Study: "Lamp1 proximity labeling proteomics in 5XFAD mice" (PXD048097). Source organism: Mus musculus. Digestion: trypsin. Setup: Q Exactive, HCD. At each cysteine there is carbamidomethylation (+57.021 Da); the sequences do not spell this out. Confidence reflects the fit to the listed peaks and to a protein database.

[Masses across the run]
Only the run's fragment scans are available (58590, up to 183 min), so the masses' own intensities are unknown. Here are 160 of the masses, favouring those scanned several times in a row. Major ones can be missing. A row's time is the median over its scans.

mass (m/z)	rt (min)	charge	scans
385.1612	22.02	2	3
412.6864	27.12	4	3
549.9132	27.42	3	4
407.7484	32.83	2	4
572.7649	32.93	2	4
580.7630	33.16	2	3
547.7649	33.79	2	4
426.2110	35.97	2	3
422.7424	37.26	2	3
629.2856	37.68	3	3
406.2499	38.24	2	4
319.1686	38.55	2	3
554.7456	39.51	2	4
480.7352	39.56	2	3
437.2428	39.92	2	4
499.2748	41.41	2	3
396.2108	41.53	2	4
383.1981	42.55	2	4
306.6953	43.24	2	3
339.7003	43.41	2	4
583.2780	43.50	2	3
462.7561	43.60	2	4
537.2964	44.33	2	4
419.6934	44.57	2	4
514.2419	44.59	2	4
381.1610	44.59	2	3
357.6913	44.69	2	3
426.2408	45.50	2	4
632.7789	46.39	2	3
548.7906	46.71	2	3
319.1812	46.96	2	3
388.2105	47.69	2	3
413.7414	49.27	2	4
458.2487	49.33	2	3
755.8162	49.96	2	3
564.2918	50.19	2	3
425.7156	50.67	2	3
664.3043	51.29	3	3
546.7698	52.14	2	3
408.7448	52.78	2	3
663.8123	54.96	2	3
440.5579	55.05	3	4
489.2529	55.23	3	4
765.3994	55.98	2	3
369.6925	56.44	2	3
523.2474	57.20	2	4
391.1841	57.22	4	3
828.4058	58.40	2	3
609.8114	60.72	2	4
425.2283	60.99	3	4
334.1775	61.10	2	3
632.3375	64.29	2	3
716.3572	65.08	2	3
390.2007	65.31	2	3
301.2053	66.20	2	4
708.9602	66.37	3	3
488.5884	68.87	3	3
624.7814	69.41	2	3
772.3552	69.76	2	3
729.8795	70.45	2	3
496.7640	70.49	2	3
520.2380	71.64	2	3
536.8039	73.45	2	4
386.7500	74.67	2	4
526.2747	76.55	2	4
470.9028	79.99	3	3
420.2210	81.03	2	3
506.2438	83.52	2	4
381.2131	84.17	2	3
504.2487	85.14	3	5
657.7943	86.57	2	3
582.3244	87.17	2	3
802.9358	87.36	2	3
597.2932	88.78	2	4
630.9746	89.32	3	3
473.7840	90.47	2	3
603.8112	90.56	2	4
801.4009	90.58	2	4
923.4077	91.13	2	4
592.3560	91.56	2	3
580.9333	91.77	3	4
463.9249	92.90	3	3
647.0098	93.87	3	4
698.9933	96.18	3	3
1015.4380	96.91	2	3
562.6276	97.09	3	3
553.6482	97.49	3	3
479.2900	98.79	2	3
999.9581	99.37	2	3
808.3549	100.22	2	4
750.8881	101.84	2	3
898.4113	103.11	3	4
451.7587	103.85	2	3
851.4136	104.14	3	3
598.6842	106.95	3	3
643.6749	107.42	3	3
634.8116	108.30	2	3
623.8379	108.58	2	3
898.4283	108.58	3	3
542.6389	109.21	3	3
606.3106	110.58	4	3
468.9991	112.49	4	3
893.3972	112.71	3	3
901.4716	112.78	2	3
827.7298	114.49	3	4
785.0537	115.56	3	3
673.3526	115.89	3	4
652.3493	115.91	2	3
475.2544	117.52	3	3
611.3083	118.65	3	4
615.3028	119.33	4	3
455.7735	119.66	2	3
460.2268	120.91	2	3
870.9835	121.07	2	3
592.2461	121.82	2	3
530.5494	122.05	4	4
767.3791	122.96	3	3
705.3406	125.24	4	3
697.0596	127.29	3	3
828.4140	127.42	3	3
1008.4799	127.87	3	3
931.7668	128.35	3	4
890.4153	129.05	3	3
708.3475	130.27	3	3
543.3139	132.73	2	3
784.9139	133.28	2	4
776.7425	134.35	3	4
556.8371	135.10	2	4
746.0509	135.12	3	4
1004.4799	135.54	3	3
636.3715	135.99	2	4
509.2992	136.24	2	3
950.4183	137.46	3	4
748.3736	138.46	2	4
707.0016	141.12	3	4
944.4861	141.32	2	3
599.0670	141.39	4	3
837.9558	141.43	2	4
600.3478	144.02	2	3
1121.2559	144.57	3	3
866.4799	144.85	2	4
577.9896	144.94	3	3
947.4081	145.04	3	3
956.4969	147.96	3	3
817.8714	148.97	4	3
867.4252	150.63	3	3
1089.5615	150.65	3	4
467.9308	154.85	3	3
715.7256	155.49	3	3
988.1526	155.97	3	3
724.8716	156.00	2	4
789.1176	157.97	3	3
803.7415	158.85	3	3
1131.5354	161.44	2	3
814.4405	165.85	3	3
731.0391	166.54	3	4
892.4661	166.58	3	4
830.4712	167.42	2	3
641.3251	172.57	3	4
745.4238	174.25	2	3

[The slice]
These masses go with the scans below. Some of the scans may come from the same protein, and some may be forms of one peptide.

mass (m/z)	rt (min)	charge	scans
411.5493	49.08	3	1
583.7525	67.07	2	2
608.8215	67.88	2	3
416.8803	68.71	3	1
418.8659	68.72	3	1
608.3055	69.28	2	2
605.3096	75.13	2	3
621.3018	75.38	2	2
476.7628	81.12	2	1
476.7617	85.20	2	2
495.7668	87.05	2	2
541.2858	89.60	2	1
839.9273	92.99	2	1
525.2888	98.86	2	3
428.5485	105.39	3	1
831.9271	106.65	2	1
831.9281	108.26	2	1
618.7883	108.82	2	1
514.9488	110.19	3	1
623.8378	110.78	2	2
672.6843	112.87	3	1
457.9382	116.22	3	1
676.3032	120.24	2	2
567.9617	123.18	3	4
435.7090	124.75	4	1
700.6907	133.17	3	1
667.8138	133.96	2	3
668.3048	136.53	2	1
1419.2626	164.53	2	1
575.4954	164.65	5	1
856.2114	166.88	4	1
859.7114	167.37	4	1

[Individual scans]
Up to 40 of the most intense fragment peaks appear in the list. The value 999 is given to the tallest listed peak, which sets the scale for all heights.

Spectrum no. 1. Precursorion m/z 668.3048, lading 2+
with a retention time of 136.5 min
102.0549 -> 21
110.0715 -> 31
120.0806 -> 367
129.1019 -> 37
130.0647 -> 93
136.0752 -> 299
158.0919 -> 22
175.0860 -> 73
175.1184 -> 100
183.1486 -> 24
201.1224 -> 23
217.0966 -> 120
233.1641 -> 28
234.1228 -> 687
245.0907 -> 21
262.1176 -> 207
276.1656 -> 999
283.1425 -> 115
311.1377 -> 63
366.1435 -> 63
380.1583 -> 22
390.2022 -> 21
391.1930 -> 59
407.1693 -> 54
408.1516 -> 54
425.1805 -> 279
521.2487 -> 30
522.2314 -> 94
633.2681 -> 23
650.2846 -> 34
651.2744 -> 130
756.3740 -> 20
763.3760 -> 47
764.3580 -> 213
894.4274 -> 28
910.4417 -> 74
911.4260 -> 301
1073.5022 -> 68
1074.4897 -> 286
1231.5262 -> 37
Candidate: NFYFLEMN[Deamidated]TR, confident, 99%
Ion assignments:
102.0549 Imm-E
120.0806 Imm-F
136.0752 Imm-Y
158.0919 y1-17
175.1184 y1
234.1228 a2
245.0907 b2-17
262.1176 b2
276.1656 y2
283.1425 internal FY-28
311.1377 internal FY
390.2022 internal FLE
391.1930 y3
407.1693 b3-18
408.1516 b3-17
425.1805 b3
522.2314 y4
633.2681 y5-18
651.2744 y5
764.3580 y6
911.4260 y7
1074.4897 y8

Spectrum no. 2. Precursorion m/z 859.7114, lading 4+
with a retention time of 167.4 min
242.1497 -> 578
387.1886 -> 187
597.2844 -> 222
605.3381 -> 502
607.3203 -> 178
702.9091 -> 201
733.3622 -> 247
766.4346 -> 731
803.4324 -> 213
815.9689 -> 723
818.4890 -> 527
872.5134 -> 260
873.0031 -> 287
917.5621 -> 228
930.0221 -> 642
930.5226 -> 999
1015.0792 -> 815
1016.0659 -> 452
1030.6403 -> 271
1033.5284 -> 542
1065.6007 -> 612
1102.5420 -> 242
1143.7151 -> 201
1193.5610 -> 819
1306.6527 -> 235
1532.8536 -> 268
Candidate: LQVEHPVTECITGLDLVQEMILVAK[Methyl]GYPLR, probable, 85%
Ion assignments:
242.1497 b2
387.1886 internal TGLD
597.2844 b10^2+
605.3381 y5
607.3203 b5
766.4346 y13^2+
803.4324 b7
815.9689 y14^2+
818.4890 y7
872.5134 y15^2+
917.5621 y8
930.0221 y16^2+
930.5226 y16^2+ isotope
1015.0792 y18^2+
1030.6403 y9
1033.5284 b9
1065.6007 y19^2+
1143.7151 y10
1193.5610 b10
1306.6527 b11

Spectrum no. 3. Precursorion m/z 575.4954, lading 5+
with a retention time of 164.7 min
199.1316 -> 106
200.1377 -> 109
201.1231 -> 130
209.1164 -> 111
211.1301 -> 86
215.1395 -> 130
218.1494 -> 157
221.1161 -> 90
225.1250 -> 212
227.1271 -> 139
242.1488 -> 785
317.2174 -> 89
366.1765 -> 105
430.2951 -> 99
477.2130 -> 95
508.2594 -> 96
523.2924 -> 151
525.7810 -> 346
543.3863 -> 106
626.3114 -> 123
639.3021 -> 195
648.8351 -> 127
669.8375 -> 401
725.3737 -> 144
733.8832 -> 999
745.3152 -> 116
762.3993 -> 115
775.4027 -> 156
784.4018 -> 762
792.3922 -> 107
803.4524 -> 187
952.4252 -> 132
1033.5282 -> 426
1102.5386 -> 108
Candidate: LQVEHPVTECITGLDLVQEMILVAK plus a calcium ion in place of two protons (+37.947 Da), site not determined, possible, 40%
Ion assignments:
200.1377 y2-18
201.1231 y2-17
215.1395 internal IT
218.1494 y2
225.1250 b2-17
242.1488 b2
317.2174 y3
366.1765 internal VEH
430.2951 y4
508.2594 b9-18^2+
543.3863 y5
648.8351 y11^2+
725.3737 y13-17^2+
733.8832 y13^2+
775.4027 y14-18^2+
784.4018 y14^2+
1033.5282 b9

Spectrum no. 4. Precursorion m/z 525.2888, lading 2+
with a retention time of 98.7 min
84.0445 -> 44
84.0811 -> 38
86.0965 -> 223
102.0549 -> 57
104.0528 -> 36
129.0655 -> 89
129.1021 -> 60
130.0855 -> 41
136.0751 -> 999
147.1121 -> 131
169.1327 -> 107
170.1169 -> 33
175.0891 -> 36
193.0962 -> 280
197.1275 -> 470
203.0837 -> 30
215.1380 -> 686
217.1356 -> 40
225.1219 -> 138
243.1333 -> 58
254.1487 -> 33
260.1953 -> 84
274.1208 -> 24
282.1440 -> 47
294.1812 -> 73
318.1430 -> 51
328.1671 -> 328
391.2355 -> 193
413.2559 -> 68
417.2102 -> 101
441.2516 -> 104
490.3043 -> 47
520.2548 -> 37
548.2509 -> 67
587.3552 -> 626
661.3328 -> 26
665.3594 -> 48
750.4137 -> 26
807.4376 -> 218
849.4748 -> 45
Candidate: EIGYPVMIK, confident, 99%
Ion assignments:
84.0445 Imm-E-18
84.0811 Imm-K-17
86.0965 Imm-L/I
102.0549 a1
104.0528 Imm-M
129.1021 y1-18
130.0855 y1-17
136.0751 Imm-Y
147.1121 y1
169.1327 internal PV-28
197.1275 internal PV
215.1380 a2
225.1219 b2-18
243.1333 b2
260.1953 y2
282.1440 b3-18
294.1812 y5^2+
318.1430 internal GYP
328.1671 internal PVM
391.2355 y3
417.2102 internal GYPV
441.2516 internal PVMI
490.3043 y4
587.3552 y5
750.4137 y6
807.4376 y7

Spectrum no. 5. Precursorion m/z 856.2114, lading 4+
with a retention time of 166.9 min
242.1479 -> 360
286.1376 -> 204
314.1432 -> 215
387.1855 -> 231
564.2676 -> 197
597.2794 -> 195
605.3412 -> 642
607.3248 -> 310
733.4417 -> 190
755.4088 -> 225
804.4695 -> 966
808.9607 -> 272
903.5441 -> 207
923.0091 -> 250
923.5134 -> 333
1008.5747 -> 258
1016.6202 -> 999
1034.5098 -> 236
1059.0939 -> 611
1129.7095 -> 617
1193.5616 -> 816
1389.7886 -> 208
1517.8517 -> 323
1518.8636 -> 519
Relative to scan 2, the neutral mass is about 14.00 Da lighter. Recurring here: scan 2's b2, b5, b10, b10^2+ and y5. Shifted by that mass, divided by the ion's charge: scan 2's y8 to 903.5441, y9 to 1016.6202, y10 to 1129.7095, y14^2+ to 808.9607, y16^2+ to 923.0091.
Candidate: LQVEHPVTECITGLDLVQEMILVAKGYPLR, probable, 90%
Ion assignments:
242.1479 b2
286.1376 internal GLD
387.1855 internal TGLD
597.2794 b10^2+
605.3412 y5
607.3248 b5
733.4417 y6
804.4695 y7
808.9607 y14^2+
903.5441 y8
923.0091 y16^2+
923.5134 y16^2+ isotope
1016.6202 y9
1129.7095 y10
1193.5616 b10
1389.7886 y12
1517.8517 y13
1518.8636 y13 isotope

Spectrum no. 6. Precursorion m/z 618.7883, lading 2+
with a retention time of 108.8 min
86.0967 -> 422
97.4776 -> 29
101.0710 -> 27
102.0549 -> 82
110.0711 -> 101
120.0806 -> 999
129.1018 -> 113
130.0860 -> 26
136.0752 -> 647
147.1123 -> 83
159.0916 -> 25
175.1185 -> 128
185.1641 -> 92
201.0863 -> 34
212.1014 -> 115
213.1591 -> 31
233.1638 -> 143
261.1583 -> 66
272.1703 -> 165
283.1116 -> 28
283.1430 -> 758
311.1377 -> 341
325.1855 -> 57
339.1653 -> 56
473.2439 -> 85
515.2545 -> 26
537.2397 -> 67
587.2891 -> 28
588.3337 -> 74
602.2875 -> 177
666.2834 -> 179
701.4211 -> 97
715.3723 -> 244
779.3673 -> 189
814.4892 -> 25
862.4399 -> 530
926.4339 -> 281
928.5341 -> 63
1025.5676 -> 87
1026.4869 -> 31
Candidate: FYFLEM[Oxidation]NTR, confident, 99%
Ion assignments:
86.0967 Imm-L/I
102.0549 Imm-E
120.0806 Imm-F
136.0752 Imm-Y
175.1185 y1
233.1638 internal FL-28
261.1583 internal FL
283.1430 a2
311.1377 b2
473.2439 y4-64
537.2397 y4
602.2875 y5-64
666.2834 y5
715.3723 y6-64
779.3673 y6
862.4399 y7-64
926.4339 y7

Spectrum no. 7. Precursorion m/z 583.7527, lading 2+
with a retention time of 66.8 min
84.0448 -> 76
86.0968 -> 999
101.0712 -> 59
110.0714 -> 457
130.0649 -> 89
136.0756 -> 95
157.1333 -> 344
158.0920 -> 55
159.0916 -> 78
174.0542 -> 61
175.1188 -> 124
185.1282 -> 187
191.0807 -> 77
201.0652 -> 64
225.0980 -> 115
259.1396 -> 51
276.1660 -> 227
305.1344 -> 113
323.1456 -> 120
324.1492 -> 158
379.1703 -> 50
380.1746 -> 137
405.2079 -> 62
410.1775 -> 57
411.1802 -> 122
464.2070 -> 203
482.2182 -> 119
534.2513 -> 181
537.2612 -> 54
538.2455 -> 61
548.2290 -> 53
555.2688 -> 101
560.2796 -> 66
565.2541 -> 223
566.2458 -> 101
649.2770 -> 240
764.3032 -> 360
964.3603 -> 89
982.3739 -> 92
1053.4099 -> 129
Candidate: IAW[Dioxidation]DDEETR, probable, 90%
Ion assignments:
84.0448 Imm-E-18
86.0968 Imm-L/I
157.1333 a2
158.0920 y1-17
159.0916 Imm-W
175.1188 y1
185.1282 b2
259.1396 y2-17
276.1660 y2
405.2079 y3
534.2513 y4
649.2770 y5
764.3032 y6
964.3603 y7-18
982.3739 y7
1053.4099 y8

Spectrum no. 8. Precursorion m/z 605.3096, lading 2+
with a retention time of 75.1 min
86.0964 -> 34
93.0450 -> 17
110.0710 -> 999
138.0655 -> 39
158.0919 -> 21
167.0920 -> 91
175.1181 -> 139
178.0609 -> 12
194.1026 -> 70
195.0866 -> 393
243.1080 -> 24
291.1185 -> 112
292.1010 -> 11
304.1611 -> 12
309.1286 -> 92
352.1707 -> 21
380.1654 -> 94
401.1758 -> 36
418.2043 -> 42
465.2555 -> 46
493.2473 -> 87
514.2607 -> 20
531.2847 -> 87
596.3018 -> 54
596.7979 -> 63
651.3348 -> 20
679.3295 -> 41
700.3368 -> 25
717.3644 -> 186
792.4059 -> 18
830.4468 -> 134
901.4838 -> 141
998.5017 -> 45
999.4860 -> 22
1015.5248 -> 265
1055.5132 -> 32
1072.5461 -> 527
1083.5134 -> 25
Candidate: HGNALWLNER, confident, 99%
Ion assignments:
86.0964 Imm-L/I
110.0710 Imm-H
158.0919 y1-17
167.0920 a2
175.1181 y1
195.0866 b2
243.1080 internal GNA
291.1185 b3-18
292.1010 b3-17
304.1611 y2
309.1286 b3
352.1707 a4
380.1654 b4
401.1758 y3-17
418.2043 y3
465.2555 a5
493.2473 b5
514.2607 y4-17
531.2847 y4
596.3018 prec-18^2+
596.7979 prec-17^2+
651.3348 a6
679.3295 b6
700.3368 y5-17
717.3644 y5
792.4059 b7
830.4468 y6
901.4838 y7
998.5017 y8-17
1015.5248 y8
1055.5132 y9-17
1072.5461 y9

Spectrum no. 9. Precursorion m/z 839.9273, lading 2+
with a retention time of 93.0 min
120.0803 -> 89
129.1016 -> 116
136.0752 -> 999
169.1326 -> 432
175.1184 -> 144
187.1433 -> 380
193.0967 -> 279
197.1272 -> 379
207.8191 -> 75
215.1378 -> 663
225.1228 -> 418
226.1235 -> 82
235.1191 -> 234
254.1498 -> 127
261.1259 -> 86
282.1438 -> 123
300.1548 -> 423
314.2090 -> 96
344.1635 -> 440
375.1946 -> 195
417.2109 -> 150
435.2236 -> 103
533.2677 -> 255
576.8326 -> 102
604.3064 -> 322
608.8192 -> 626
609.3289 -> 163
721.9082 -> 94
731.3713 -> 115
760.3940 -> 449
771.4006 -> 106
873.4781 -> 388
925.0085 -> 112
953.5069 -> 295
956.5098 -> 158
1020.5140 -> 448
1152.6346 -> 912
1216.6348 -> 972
Against scan 4, this peptide measures about 629.28 Da heavier. Shifted by that mass, divided by the ion's charge: that scan's y3 to 1020.5140 (y11 here), y5 to 1216.6348 (y13 here), y5^2+ to 608.8192 (y13^2+ here).
Candidate: EIGYPVM[Oxidation]IK[Formyl]ASAGGGGK, probable, 90%
Ion assignments:
129.1016 y1-18
136.0752 Imm-Y
169.1326 internal PV-28
197.1272 internal PV
215.1378 a2
225.1228 b2-18
226.1235 b2-18 isotope
261.1259 internal M[Oxidation]I
282.1438 b3-18
300.1548 b3
344.1635 internal PVM[Oxidation]
375.1946 y5
417.2109 internal GYPV
533.2677 y7
604.3064 y8
608.8192 y13^2+
760.3940 y9
873.4781 y10
956.5098 y11-64
1020.5140 y11
1152.6346 y13-64
1216.6348 y13

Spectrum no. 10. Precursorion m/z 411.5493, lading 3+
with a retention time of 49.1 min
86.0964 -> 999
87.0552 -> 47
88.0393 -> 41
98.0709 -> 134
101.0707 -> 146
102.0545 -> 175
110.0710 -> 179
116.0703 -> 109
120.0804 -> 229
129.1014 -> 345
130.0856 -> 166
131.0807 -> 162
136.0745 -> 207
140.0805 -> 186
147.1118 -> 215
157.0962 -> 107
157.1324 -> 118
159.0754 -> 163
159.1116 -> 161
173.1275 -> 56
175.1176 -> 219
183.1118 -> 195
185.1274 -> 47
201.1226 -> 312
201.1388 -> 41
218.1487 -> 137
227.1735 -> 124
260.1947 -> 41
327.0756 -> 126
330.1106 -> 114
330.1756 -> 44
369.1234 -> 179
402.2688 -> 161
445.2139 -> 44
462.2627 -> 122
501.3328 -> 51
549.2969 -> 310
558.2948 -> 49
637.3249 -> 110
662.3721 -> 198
Candidate: QAM[Oxidation]GEQAVALAK, probable, 90%
Ion assignments:
86.0964 Imm-L/I
101.0707 a1
102.0545 Imm-E
129.1014 y1-18
130.0856 y1-17
147.1118 y1
201.1226 y2-17
218.1487 y2
330.1106 b3-17
402.2688 y4
501.3328 y5

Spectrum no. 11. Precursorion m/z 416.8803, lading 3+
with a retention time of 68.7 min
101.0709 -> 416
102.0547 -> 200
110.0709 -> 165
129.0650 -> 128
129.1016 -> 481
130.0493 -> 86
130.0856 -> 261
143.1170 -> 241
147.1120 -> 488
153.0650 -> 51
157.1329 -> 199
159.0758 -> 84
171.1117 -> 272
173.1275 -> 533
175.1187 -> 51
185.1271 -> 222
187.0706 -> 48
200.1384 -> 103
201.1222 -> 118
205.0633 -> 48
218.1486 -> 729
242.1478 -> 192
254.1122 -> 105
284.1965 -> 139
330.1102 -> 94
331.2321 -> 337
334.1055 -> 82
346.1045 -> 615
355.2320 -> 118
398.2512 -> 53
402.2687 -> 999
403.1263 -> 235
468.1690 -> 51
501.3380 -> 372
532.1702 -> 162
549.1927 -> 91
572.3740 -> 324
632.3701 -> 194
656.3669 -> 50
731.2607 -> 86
Relative to scan 10, the neutral mass is about 15.99 Da heavier. Shared peaks include scan 10's y1, y2, y4 and y5.
Candidate: QAM[Dioxidation]GEQAVALAK, probable, 90%
Ion assignments:
101.0709 a1
102.0547 Imm-E
129.1016 y1-18
130.0856 y1-17
143.1170 internal AV-28
147.1120 y1
157.1329 internal AL-28
159.0758 internal GE-28
171.1117 internal AV
185.1271 internal AL
187.0706 internal GE
200.1384 y2-18
201.1222 y2-17
218.1486 y2
242.1478 internal AVA
284.1965 internal VAL
331.2321 y3
346.1045 b3-17
355.2320 internal AVAL
402.2687 y4
403.1263 b4-17
501.3380 y5
532.1702 b5-17
549.1927 b5
572.3740 y6
731.2607 b7-17

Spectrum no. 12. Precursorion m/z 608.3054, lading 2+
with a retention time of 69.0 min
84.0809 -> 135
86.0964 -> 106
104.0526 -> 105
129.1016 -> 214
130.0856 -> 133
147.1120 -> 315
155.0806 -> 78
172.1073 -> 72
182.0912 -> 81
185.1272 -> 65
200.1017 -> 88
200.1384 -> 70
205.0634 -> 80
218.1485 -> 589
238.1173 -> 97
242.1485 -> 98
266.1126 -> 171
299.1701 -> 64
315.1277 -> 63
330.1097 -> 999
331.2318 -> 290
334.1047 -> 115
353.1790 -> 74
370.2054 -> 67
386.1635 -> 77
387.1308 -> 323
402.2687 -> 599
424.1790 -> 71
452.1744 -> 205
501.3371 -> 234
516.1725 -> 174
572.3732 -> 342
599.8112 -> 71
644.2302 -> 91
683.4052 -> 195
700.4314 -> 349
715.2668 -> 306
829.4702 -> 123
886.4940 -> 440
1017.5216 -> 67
Against scan 10, the neutral mass is about 17.03 Da lighter. The peaks in common include that scan's y1, y2, y4 and y5.
Candidate: [Gln->pyro-Glu]-QAM[Oxidation]GEQAVALAK, confident, 99%
Ion assignments:
84.0809 Imm-K-17
86.0964 Imm-L/I
104.0526 Imm-M
129.1016 y1-18
130.0856 y1-17
147.1120 y1
155.0806 a2
172.1073 internal QA-28
185.1272 internal AL
200.1017 internal QA
200.1384 y2-18
205.0634 internal M[Oxidation]G
218.1485 y2
242.1485 internal AVA
266.1126 b3-64
299.1701 internal QAV
315.1277 internal GEQ
330.1097 b3
331.2318 y3
334.1047 internal M[Oxidation]GE
370.2054 internal QAVA
386.1635 internal GEQA
387.1308 b4
402.2687 y4
452.1744 b5-64
501.3371 y5
516.1725 b5
572.3732 y6
644.2302 b6
683.4052 y7-17
700.4314 y7
715.2668 b7
829.4702 y8
886.4940 y9

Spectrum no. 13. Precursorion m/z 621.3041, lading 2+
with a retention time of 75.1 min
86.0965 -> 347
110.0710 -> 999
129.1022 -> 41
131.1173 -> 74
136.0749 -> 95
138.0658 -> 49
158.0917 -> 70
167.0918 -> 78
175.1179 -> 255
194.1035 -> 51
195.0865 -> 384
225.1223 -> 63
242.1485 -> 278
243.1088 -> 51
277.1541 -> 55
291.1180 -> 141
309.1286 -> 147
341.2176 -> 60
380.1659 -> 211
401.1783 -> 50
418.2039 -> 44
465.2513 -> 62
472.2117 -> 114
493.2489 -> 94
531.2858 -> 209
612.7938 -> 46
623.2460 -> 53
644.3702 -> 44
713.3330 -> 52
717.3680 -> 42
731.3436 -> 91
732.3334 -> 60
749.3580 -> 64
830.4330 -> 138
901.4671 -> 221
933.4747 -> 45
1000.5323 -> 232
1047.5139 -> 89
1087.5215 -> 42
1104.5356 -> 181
Against scan 8, the neutral mass is about 31.99 Da heavier. The peaks in common include scan 8's b2, b3, b4, b5, y1, y3 and y4. Moved by the same mass: that scan's y5 to 749.3580, y7 to 933.4747, y8 to 1047.5139, y9 to 1104.5356.
Candidate: HGNALW[Dioxidation]LNER, probable, 90%
Ion assignments:
86.0965 Imm-L/I
110.0710 Imm-H
158.0917 y1-17
167.0918 a2
175.1179 y1
195.0865 b2
243.1088 internal GNA
291.1180 b3-18
309.1286 b3
380.1659 b4
401.1783 y3-17
418.2039 y3
465.2513 a5
493.2489 b5
531.2858 y4
612.7938 prec-17^2+
731.3436 y5-18
732.3334 y5-17
749.3580 y5
933.4747 y7
1047.5139 y8
1104.5356 y9

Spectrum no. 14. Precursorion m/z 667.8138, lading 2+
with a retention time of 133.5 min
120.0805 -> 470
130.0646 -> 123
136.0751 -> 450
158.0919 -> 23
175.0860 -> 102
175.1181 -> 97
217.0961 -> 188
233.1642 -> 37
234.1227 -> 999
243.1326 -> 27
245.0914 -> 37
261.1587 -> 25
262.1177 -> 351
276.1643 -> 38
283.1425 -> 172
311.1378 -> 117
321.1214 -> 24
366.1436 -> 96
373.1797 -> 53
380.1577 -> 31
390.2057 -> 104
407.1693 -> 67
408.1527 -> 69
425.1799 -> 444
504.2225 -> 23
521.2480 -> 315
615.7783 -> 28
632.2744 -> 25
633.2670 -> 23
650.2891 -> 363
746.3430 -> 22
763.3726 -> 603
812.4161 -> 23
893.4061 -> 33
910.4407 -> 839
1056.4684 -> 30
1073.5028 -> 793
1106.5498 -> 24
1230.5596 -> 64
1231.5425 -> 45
Against scan 1, this peptide measures about 0.98 Da lighter. The peaks in common include scan 1's b2, b3, y1 and y2. Moved by the same mass: that scan's y3 to 390.2057, y4 to 521.2480, y5 to 650.2891, y6 to 763.3726, y7 to 910.4407.
Candidate: NFYFLEMNTR, confident, 99%
Ion assignments:
120.0805 Imm-F
136.0751 Imm-Y
158.0919 y1-17
175.1181 y1
233.1642 internal FL-28
234.1227 a2
243.1326 internal LE
245.0914 b2-17
261.1587 internal FL
262.1177 b2
276.1643 y2
283.1425 internal FY-28
311.1378 internal FY
373.1797 y3-17
390.2057 y3
407.1693 b3-18
408.1527 b3-17
425.1799 b3
504.2225 y4-17
521.2480 y4
632.2744 y5-18
633.2670 y5-17
650.2891 y5
746.3430 y6-17
763.3726 y6
893.4061 y7-17
910.4407 y7
1056.4684 y8-17
1073.5028 y8

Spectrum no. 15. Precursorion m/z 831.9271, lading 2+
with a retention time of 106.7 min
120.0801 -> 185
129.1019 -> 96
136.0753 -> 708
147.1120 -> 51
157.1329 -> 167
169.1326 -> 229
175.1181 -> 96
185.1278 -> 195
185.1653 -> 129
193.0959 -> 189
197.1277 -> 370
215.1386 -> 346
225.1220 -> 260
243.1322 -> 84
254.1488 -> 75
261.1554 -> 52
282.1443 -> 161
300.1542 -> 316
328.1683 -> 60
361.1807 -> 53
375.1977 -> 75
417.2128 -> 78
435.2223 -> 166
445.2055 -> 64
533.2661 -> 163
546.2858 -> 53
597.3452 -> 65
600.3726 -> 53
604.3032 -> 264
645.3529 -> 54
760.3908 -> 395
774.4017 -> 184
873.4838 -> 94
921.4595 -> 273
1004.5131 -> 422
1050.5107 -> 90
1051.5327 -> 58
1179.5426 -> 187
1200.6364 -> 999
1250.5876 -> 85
Against scan 9, the neutral mass is about 16.00 Da lighter. Shared peaks include scan 9's b3, y5, y7, y8, y9 and y10. Moved by the same mass: scan 9's y11 to 1004.5131, y13 to 1200.6364.
Candidate: EIGYPVMIK[Formyl]ASAGGGGK, probable, 90%
Ion assignments:
129.1019 y1-18
136.0753 Imm-Y
147.1120 y1
169.1326 internal PV-28
197.1277 internal PV
215.1386 a2
225.1220 b2-18
243.1322 b2
261.1554 y3
282.1443 b3-18
300.1542 b3
328.1683 internal PVM
375.1977 y5
417.2128 internal GYPV
445.2055 b4-18
533.2661 y7
597.3452 internal PVMIK[Formyl]
604.3032 y8
760.3908 y9
873.4838 y10
1004.5131 y11
1200.6364 y13

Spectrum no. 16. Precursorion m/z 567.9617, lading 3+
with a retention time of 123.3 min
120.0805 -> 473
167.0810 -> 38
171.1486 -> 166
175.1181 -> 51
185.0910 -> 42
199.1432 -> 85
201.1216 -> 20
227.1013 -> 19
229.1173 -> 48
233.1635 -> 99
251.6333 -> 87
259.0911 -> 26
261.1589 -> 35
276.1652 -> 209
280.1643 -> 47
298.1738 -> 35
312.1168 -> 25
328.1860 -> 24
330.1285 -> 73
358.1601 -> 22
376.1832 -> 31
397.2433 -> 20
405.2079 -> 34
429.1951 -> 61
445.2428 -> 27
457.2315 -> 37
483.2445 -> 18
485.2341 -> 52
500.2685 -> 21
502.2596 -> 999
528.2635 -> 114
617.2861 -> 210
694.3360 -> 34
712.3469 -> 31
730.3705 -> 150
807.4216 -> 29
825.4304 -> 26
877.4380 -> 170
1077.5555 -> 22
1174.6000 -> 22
Candidate: VVEEAPSIFLDPETR, confident, 99%
Ion assignments:
120.0805 Imm-F
167.0810 internal PS-18
171.1486 a2
175.1181 y1
185.0910 internal PS
199.1432 b2
201.1216 internal SI
227.1013 internal PE
229.1173 internal VE
233.1635 internal IF-28
251.6333 y4^2+
259.0911 internal EE
261.1589 internal IF
276.1652 y2
280.1643 internal PSI-18
298.1738 internal PSI
312.1168 internal EEA-18
328.1860 b3
330.1285 internal EEA
358.1601 internal VEE
376.1832 internal FLD
405.2079 y3
429.1951 internal VEEA
445.2428 internal PSIF
457.2315 b4
485.2341 y4-17
500.2685 a5
502.2596 y4
528.2635 b5
617.2861 y5
694.3360 b7-18
712.3469 b7
730.3705 y6
807.4216 b8-18
825.4304 b8
877.4380 y7
1077.5555 y9
1174.6000 y10

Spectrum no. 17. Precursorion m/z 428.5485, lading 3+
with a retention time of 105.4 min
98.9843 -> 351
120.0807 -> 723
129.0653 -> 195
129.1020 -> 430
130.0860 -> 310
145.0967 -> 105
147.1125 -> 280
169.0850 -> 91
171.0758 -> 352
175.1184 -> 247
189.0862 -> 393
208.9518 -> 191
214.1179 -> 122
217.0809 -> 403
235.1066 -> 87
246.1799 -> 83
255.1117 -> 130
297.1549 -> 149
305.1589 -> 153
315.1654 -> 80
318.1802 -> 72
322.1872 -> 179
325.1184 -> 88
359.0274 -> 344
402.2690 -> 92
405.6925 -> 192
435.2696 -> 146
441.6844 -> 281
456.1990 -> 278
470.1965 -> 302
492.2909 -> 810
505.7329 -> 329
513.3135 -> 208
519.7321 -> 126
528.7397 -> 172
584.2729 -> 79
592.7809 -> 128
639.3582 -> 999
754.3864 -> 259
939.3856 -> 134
Candidate: VNTIPGFDGVVK, carrying a calcium ion in place of two protons (+37.947 Da) at an undetermined site, probable, 90%
Ion assignments:
120.0807 Imm-F
129.1020 y1-18
130.0860 y1-17
147.1125 y1
214.1179 b2
246.1799 y2
297.1549 b3-18
315.1654 b3
402.2690 y4
584.2729 y11-17^2+
592.7809 y11^2+
939.3856 b9

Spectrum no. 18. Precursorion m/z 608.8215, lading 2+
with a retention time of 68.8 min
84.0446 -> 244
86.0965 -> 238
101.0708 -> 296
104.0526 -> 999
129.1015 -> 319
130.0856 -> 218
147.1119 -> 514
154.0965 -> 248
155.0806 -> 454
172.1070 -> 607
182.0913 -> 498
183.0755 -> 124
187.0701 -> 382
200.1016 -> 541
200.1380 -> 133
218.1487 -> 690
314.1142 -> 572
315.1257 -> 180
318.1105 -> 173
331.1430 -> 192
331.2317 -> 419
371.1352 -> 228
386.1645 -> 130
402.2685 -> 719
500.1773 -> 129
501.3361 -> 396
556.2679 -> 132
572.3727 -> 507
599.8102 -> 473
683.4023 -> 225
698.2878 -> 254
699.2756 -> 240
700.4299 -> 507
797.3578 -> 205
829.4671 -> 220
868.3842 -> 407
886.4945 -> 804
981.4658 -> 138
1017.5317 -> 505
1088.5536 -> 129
Relative to scan 10, this peptide measures about 16.00 Da lighter. Shared peaks include scan 10's y1, y2, y4 and y5.
Candidate: QAMGEQAVALAK, confident, 99%
Ion assignments:
84.0446 Imm-E-18
86.0965 Imm-L/I
101.0708 a1
104.0526 Imm-M
129.1015 y1-18
130.0856 y1-17
147.1119 y1
172.1070 a2
182.0913 b2-18
183.0755 b2-17
187.0701 internal GE
200.1016 b2
200.1380 y2-18
218.1487 y2
314.1142 b3-17
315.1257 internal GEQ
318.1105 internal MGE
331.1430 b3
331.2317 y3
371.1352 b4-17
386.1645 internal GEQA
402.2685 y4
500.1773 b5-17
501.3361 y5
572.3727 y6
599.8102 prec-18^2+
683.4023 y7-17
698.2878 b7-18
699.2756 b7-17
700.4299 y7
797.3578 b8-18
829.4671 y8
868.3842 b9-18
886.4945 y9
1017.5317 y10

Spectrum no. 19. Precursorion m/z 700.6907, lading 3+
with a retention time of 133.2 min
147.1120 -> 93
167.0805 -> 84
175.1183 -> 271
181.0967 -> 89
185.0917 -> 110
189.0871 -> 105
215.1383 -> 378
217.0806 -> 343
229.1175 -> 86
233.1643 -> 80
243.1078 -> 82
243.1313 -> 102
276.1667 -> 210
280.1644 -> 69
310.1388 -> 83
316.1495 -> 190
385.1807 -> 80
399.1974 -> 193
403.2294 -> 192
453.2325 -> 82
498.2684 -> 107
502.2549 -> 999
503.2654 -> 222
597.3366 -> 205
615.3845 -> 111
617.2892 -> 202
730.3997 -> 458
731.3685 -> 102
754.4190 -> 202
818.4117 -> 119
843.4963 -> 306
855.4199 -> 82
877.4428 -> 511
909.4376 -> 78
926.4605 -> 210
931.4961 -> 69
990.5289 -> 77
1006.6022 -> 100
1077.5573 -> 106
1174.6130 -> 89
Against scan 16, the neutral mass is about 398.19 Da heavier. Shared peaks include that scan's y1, y2, y4, y5, y7, y9 and y10. Moved by the same mass: scan 16's b2 to 597.3366 (b5 here), b4 to 855.4199 (b7 here), b5 to 926.4605 (b8 here).
Candidate: NQK[Formyl]VVEEAPSIFLDPETR, probable, 85%
Ion assignments:
167.0805 internal PS-18
175.1183 y1
185.0917 internal PS
229.1175 internal VE
243.1078 b2
276.1667 y2
399.1974 b3
498.2684 b4
502.2549 y4
597.3366 b5
617.2892 y5
855.4199 b7
877.4428 y7
909.4376 b8-17
926.4605 b8
990.5289 y8
1077.5573 y9
1174.6130 y10

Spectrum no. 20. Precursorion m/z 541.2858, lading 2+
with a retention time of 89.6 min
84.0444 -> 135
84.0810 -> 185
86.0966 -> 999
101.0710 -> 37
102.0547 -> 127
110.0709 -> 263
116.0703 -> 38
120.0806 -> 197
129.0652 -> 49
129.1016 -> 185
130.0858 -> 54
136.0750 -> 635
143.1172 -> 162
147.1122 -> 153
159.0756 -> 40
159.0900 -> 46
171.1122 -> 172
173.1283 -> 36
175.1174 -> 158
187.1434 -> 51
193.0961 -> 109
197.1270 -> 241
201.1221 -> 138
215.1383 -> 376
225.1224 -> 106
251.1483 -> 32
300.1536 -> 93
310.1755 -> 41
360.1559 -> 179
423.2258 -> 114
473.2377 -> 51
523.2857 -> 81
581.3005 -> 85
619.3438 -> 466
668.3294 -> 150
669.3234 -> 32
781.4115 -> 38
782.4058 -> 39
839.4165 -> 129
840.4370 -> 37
Against scan 4, this peptide measures about 31.99 Da heavier. Shared peaks include that scan's y1. Shifted by that mass, divided by the ion's charge: that scan's y3 to 423.2258, y5 to 619.3438, y5^2+ to 310.1755, y6 to 782.4058.
Candidate: EIGYPVM[Dioxidation]IK, probable, 90%
Ion assignments:
84.0444 Imm-E-18
84.0810 Imm-K-17
86.0966 Imm-L/I
102.0547 a1
129.1016 y1-18
130.0858 y1-17
136.0750 Imm-Y
143.1172 internal IG-28
147.1122 y1
171.1122 internal IG
197.1270 internal PV
215.1383 a2
225.1224 b2-18
300.1536 b3
310.1755 y5^2+
360.1559 internal PVM[Dioxidation]
423.2258 y3
473.2377 internal PVM[Dioxidation]I
619.3438 y5
782.4058 y6

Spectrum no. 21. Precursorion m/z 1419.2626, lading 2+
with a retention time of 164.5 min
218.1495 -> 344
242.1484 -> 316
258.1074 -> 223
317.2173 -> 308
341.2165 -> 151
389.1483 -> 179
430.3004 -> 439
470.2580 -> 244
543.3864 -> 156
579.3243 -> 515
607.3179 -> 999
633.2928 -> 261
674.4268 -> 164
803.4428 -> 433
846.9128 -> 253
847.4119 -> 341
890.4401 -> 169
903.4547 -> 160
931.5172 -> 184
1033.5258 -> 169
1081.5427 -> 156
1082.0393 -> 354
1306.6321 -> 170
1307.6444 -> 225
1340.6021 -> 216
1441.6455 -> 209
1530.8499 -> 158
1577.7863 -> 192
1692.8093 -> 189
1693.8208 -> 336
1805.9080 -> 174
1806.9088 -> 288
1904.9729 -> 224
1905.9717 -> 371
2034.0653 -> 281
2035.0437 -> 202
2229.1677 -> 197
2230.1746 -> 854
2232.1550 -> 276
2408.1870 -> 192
Candidate: LQVEHPVTECITGLDLVQEMILVAK as its M+2 isotope, confident, 98%
Ion assignments:
218.1495 y2
242.1484 b2
258.1074 internal QE
317.2173 y3
341.2165 b3
389.1483 internal QEM
430.3004 y4
470.2580 b4
543.3864 y5
579.3243 a5
607.3179 b5
674.4268 y6
803.4428 b7
846.9128 b15^2+
847.4119 b15^2+ isotope
903.4547 b16^2+
931.5172 y8
1033.5258 b9
1081.5427 b19^2+
1082.0393 b19^2+ isotope
1306.6321 b11
1307.6444 b11 isotope
1577.7863 b14
1692.8093 b15
1693.8208 b15 isotope
1805.9080 b16
1806.9088 b16 isotope
1904.9729 b17
1905.9717 b17 isotope
2229.1677 y20
2230.1746 y20 isotope

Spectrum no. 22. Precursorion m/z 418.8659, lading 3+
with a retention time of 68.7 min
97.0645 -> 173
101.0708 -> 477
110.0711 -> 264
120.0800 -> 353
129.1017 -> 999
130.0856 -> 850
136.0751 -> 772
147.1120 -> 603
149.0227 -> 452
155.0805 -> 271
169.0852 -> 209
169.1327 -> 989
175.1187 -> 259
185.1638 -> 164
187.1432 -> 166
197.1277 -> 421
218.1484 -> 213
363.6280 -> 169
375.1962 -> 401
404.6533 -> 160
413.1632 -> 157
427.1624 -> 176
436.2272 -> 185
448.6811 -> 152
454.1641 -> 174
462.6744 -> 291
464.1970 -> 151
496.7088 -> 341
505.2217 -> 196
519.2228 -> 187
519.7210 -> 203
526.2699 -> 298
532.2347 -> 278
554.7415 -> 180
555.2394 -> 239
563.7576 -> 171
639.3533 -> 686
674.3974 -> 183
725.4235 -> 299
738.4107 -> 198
Candidate: QAMGEQAVALAK and a calcium ion in place of two protons (+37.947 Da), position not fixed by the fragments, possible, 40%
Ion assignments:
101.0708 a1
129.1017 y1-18
130.0856 y1-17
147.1120 y1
218.1484 y2
563.7576 y11^2+

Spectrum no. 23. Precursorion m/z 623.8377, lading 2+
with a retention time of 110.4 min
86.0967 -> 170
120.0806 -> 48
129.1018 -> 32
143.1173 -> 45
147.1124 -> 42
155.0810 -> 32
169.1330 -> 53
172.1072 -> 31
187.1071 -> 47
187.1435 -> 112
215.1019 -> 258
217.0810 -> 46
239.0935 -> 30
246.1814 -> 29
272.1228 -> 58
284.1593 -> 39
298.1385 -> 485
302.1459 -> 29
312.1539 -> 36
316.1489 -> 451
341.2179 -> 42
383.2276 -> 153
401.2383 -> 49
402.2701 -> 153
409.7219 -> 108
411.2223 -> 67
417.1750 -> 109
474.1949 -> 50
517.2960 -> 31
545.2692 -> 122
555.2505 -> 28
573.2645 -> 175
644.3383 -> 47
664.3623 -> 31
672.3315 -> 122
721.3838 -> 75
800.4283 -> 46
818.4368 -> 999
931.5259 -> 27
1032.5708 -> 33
Compared with scan 17, this peptide measures about 36.96 Da lighter. The peaks in common include that scan's y1, y2 and y4.
Candidate: VN[Deamidated]TIPGFDGVVK, confident, 98%
Ion assignments:
86.0967 Imm-L/I
120.0806 Imm-F
129.1018 y1-18
147.1124 y1
155.0810 internal PG
187.1071 a2
215.1019 b2
217.0810 internal N[Deamidated]T
246.1814 y2
272.1228 internal DGV
298.1385 b3-18
316.1489 b3
402.2701 y4
409.7219 y8^2+
411.2223 b4-18
417.1750 internal PGFD
474.1949 internal PGFDG
517.2960 y5
573.2645 internal PGFDGV
664.3623 y6
721.3838 y7
800.4283 y8-18
818.4368 y8
931.5259 y9
1032.5708 y10

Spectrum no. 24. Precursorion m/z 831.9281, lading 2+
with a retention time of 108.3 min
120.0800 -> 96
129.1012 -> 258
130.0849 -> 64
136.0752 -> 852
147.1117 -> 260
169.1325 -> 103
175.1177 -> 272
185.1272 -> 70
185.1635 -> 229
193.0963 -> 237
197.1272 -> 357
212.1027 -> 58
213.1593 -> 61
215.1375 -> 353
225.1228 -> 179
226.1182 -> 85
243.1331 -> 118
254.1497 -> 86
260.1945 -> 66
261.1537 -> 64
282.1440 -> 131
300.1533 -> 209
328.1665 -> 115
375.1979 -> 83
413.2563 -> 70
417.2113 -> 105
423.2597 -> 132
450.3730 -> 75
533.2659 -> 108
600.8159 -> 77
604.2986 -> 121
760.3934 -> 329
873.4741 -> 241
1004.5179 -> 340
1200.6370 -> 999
Same precursor as scan 15, but 2 min later. The peaks in common include that scan's y3, y5, y7, y8, y9, y10, y11 and y13.
Candidate: EIGYPVMIK[Formyl]ASAGGGGK, probable, 90%
Ion assignments:
129.1012 y1-18
130.0849 y1-17
136.0752 Imm-Y
147.1117 y1
169.1325 internal PV-28
197.1272 internal PV
215.1375 a2
225.1228 b2-18
243.1331 b2
261.1537 y3
282.1440 b3-18
300.1533 b3
328.1665 internal PVM
375.1979 y5
417.2113 internal GYPV
533.2659 y7
600.8159 y13^2+
604.2986 y8
760.3934 y9
873.4741 y10
1004.5179 y11
1200.6370 y13

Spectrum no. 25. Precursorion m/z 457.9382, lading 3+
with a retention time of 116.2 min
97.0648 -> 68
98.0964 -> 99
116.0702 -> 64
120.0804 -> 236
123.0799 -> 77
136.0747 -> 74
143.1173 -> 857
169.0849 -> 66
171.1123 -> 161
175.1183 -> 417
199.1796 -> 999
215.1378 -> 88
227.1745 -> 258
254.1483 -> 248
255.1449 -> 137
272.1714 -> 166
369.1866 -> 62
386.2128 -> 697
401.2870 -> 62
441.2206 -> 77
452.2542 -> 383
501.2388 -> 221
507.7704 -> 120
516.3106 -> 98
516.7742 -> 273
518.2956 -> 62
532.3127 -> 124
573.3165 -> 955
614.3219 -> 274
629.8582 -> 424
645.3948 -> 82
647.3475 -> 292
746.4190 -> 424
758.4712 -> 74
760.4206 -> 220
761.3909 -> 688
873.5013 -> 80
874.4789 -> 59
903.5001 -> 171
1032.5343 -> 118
Candidate: LLIEK[Methyl]FIDNPR, probable, 90%
Ion assignments:
120.0804 Imm-F
175.1183 y1
199.1796 a2
227.1745 b2
255.1449 y2-17
272.1714 y2
369.1866 y3-17
386.2128 y3
452.2542 y7^2+
501.2388 y4
507.7704 y8-18^2+
516.7742 y8^2+
518.2956 internal K[Methyl]FID
532.3127 internal IEK[Methyl]F
573.3165 y9^2+
614.3219 y5
629.8582 y10^2+
758.4712 b6
761.3909 y6
903.5001 y7
1032.5343 y8

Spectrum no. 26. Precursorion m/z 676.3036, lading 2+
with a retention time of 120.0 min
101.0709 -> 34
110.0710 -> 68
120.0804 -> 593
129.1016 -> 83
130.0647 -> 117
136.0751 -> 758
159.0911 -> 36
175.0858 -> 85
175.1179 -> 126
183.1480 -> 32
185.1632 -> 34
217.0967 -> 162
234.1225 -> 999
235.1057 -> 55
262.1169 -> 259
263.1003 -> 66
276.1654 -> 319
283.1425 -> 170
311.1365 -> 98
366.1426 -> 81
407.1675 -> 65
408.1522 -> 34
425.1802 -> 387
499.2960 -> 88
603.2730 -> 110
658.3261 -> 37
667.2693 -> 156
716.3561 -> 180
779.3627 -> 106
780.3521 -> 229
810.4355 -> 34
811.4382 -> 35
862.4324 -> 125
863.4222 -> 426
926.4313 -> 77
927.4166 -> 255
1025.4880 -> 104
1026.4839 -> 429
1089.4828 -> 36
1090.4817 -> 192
Relative to scan 1, the neutral mass is about 16.00 Da heavier. Shared peaks include that scan's b2, b3, y1 and y2. Moved by the same mass: that scan's y5 to 667.2693, y6 to 780.3521, y7 to 927.4166, y8 to 1090.4817.
Candidate: NFYFLEM[Oxidation]N[Deamidated]TR, confident, 98%
Ion assignments:
120.0804 Imm-F
136.0751 Imm-Y
175.1179 y1
234.1225 a2
262.1169 b2
276.1654 y2
283.1425 internal FY-28
311.1365 internal FY
407.1675 b3-18
408.1522 b3-17
425.1802 b3
603.2730 y5-64
667.2693 y5
716.3561 y6-64
780.3521 y6
863.4222 y7-64
927.4166 y7
1026.4839 y8-64
1090.4817 y8

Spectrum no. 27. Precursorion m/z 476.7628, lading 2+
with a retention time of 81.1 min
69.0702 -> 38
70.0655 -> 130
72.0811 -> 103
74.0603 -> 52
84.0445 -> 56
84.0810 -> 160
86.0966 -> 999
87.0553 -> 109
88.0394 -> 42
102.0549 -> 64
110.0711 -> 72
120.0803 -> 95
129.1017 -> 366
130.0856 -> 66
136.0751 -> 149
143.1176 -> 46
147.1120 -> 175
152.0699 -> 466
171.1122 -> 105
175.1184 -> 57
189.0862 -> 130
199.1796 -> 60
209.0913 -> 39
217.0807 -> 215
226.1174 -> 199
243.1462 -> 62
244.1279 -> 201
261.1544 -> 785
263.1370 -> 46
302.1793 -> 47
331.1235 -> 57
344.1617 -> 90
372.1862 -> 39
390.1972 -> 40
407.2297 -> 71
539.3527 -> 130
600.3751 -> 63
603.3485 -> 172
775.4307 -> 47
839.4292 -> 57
Candidate: unassigned

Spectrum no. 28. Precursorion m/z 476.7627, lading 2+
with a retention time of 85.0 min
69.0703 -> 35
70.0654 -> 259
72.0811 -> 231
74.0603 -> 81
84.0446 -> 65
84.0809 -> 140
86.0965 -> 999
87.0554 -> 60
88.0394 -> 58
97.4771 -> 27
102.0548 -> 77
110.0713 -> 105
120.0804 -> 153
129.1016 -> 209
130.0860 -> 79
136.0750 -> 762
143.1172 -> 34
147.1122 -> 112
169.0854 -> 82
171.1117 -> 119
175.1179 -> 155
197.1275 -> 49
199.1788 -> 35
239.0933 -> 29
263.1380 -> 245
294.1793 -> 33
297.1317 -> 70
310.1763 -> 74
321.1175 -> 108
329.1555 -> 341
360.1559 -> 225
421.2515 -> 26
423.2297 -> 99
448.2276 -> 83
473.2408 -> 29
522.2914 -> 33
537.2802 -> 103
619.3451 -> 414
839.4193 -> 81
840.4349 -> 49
Against scan 20, the neutral mass is about 129.05 Da lighter. Shared peaks include that scan's y1, y3, y5 and y5^2+. Shifted by that mass: that scan's b3 to 171.1117 (b2 here).
Candidate: IGYPVM[Dioxidation]IK, probable, 90%
Ion assignments:
70.0654 Imm-P
72.0811 Imm-V
84.0809 Imm-K-17
86.0965 Imm-L/I
129.1016 y1-18
130.0860 y1-17
136.0750 Imm-Y
143.1172 a2
147.1122 y1
171.1117 b2
197.1275 internal PV
310.1763 y5^2+
360.1559 internal PVM[Dioxidation]
423.2297 y3
473.2408 internal PVM[Dioxidation]I
522.2914 y4
619.3451 y5

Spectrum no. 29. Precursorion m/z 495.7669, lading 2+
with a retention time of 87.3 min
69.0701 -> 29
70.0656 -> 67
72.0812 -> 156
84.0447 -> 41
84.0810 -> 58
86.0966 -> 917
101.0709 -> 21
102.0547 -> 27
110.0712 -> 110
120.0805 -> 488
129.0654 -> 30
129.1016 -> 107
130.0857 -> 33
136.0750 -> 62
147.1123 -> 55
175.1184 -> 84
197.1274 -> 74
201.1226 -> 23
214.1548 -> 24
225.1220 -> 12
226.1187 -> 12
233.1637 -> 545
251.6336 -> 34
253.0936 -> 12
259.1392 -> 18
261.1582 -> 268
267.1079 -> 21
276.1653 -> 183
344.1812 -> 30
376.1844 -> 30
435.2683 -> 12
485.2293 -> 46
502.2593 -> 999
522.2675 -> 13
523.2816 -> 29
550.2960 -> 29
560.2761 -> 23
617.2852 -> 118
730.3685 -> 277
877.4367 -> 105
Compared with scan 16, the neutral mass is about 711.34 Da lighter. The peaks in common include that scan's y1, y2, y4, y4^2+, y5, y6 and y7.
Candidate: IFLDPETR, confident, 99%
Ion assignments:
70.0656 Imm-P
84.0447 Imm-E-18
86.0966 Imm-L/I
102.0547 Imm-E
120.0805 Imm-F
175.1184 y1
233.1637 a2
251.6336 y4^2+
259.1392 y2-17
261.1582 b2
276.1653 y2
376.1844 internal FLD
485.2293 y4-17
502.2593 y4
617.2852 y5
730.3685 y6
877.4367 y7

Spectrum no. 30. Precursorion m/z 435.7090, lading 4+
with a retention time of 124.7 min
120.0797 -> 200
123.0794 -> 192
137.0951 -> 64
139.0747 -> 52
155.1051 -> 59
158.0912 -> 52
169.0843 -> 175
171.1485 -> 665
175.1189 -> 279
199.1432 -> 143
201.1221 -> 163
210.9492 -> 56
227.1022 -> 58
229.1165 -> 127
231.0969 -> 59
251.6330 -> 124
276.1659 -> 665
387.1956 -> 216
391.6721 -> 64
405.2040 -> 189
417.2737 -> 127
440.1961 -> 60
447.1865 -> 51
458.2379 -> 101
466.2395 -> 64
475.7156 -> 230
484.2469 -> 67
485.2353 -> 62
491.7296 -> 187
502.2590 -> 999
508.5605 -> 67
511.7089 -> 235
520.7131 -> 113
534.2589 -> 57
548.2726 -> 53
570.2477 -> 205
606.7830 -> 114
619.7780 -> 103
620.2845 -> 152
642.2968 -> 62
Compared with scan 16, the neutral mass is about 37.94 Da heavier. Shared peaks include that scan's b2, y1, y2, y3, y4 and y4^2+.
Candidate: VVEEAPSIFLDPETR with a calcium ion in place of two protons (+37.947 Da) (unlocalised), probable, 90%
Ion assignments:
120.0797 Imm-F
158.0912 y1-17
171.1485 a2
175.1189 y1
199.1432 b2
201.1221 internal SI
227.1022 internal PE
229.1165 internal VE
231.0969 internal ET
251.6330 y4^2+
276.1659 y2
387.1956 y3-18
405.2040 y3
484.2469 y4-18
485.2353 y4-17
502.2590 y4
606.7830 y10^2+
642.2968 y11^2+

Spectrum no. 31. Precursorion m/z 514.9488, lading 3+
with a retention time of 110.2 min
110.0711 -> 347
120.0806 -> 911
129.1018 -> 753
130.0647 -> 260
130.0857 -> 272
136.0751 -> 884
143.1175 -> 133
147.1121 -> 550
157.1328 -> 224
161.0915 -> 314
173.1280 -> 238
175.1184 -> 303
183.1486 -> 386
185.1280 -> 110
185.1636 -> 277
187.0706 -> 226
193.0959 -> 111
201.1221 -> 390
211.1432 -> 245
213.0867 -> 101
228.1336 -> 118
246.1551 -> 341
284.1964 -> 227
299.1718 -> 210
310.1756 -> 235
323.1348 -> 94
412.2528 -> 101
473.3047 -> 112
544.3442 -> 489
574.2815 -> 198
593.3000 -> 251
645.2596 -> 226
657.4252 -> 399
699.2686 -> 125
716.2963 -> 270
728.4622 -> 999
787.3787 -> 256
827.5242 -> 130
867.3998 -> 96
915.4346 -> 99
Against scan 18, this peptide measures about 326.20 Da heavier. Shared peaks include that scan's y1. Moved by the same mass: scan 18's y2 to 544.3442 (y5 here), y3 to 657.4252 (y6 here), y4 to 728.4622 (y7 here), y5 to 827.5242 (y8 here).
Candidate: QAMGEQAVALAK[Formyl]AVK, probable, 90%
Ion assignments:
129.1018 y1-18
130.0857 y1-17
147.1121 y1
284.1964 internal VAL
299.1718 internal QAV
412.2528 internal ALAK[Formyl]
473.3047 y4
544.3442 y5
645.2596 b6
657.4252 y6
699.2686 b7-17
716.2963 b7
728.4622 y7
827.5242 y8

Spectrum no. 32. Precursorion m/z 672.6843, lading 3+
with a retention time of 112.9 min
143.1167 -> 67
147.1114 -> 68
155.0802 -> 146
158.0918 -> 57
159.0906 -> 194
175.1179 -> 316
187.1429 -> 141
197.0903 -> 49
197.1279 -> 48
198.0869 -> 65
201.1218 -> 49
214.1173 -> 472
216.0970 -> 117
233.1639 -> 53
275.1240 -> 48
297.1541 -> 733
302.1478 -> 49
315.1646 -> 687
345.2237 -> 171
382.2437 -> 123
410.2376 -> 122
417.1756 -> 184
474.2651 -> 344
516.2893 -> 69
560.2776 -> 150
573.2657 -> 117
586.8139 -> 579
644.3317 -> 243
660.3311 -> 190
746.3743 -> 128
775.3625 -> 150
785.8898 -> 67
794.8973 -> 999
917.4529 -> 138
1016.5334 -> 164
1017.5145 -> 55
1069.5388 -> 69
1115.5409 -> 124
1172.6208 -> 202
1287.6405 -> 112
Candidate: VNTIPGFDGVVK[Methyl]DADEAVR, probable, 90%
Ion assignments:
155.0802 internal PG
158.0918 y1-17
175.1179 y1
197.0903 b2-17
198.0869 internal NT-18
214.1173 b2
216.0970 internal NT
297.1541 b3-18
302.1478 internal PGF
315.1646 b3
345.2237 y3
410.2376 b4-18
417.1756 internal PGFD
474.2651 y4
573.2657 internal PGFDGV
586.8139 y11^2+
644.3317 y12^2+
660.3311 y6
746.3743 y14^2+
775.3625 y7
785.8898 y15-18^2+
794.8973 y15^2+
1016.5334 y9
1172.6208 y11
1287.6405 y12

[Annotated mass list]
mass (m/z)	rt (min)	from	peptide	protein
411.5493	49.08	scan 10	QAM[Oxidation]GEQAVALAK	Pcca
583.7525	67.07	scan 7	IAW[Dioxidation]DDEETR	Pcca
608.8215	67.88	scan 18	QAMGEQAVALAK	Pcca
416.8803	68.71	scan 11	QAM[Dioxidation]GEQAVALAK	Pcca
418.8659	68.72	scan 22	QAMGEQAVALAK, carrying a calcium ion in place of two protons (+37.947 Da) at an undetermined site (only a guess)	Pcca, if the peptide is right
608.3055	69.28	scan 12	[Gln->pyro-Glu]-QAM[Oxidation]GEQAVALAK	Pcca
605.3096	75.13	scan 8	HGNALWLNER	Pcca
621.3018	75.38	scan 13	HGNALW[Dioxidation]LNER	Pcca
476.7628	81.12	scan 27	unknown	-
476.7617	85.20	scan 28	IGYPVM[Dioxidation]IK	Pcca (or a close relative)
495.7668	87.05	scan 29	IFLDPETR	Pcca
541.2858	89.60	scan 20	EIGYPVM[Dioxidation]IK	Pcca
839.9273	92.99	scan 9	EIGYPVM[Oxidation]IK[Formyl]ASAGGGGK	Pcca
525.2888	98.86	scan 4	EIGYPVMIK	Pcca
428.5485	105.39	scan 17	VNTIPGFDGVVK, carrying a calcium ion in place of two protons (+37.947 Da) at an undetermined site	Pcca
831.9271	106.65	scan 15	EIGYPVMIK[Formyl]ASAGGGGK	Pcca
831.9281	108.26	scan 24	EIGYPVMIK[Formyl]ASAGGGGK	Pcca
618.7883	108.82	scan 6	FYFLEM[Oxidation]NTR	Pcca
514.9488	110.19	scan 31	QAMGEQAVALAK[Formyl]AVK	Pcca
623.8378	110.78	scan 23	VN[Deamidated]TIPGFDGVVK	Pcca
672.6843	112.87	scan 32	VNTIPGFDGVVK[Methyl]DADEAVR	Pcca
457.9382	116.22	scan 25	LLIEK[Methyl]FIDNPR	Pcca
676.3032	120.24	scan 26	NFYFLEM[Oxidation]N[Deamidated]TR	Pcca
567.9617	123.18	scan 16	VVEEAPSIFLDPETR	Pcca
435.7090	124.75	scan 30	VVEEAPSIFLDPETR with a calcium ion in place of two protons (+37.947 Da) (unlocalised)	Pcca
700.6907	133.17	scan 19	NQK[Formyl]VVEEAPSIFLDPETR	Pcca
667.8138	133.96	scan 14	NFYFLEMNTR	Pcca
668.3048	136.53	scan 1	NFYFLEMN[Deamidated]TR	Pcca
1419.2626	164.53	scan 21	LQVEHPVTECITGLDLVQEMILVAK as its M+2 isotope	Pcca
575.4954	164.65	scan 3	LQVEHPVTECITGLDLVQEMILVAK with a calcium ion in place of two protons (+37.947 Da) (unlocalised) (only a guess)	Pcca, if the peptide is right
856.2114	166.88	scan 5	LQVEHPVTECITGLDLVQEMILVAKGYPLR	Pcca
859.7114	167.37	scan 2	LQVEHPVTECITGLDLVQEMILVAK[Methyl]GYPLR	Pcca

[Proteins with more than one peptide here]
- Scans 1, 2, 4, 5, 6, 7, 8, 9, 10, 11, 12, 13, 14, 15, 16, 17, 18, 19, 20, 21, 23, 24, 25, 26, 28, 29, 30, 31 and 32: 17 peptides of Propionyl-CoA carboxylase alpha chain, mitochondrial (Pcca, Q91ZA3). These scans cover residues 185-203, 207-223, 227-235, 254-264, 275-284, 292-324 and 340-379 of its 724 residues. 1 of the peptides could also come from a close relative. Scans 3 and 22 may belong here too.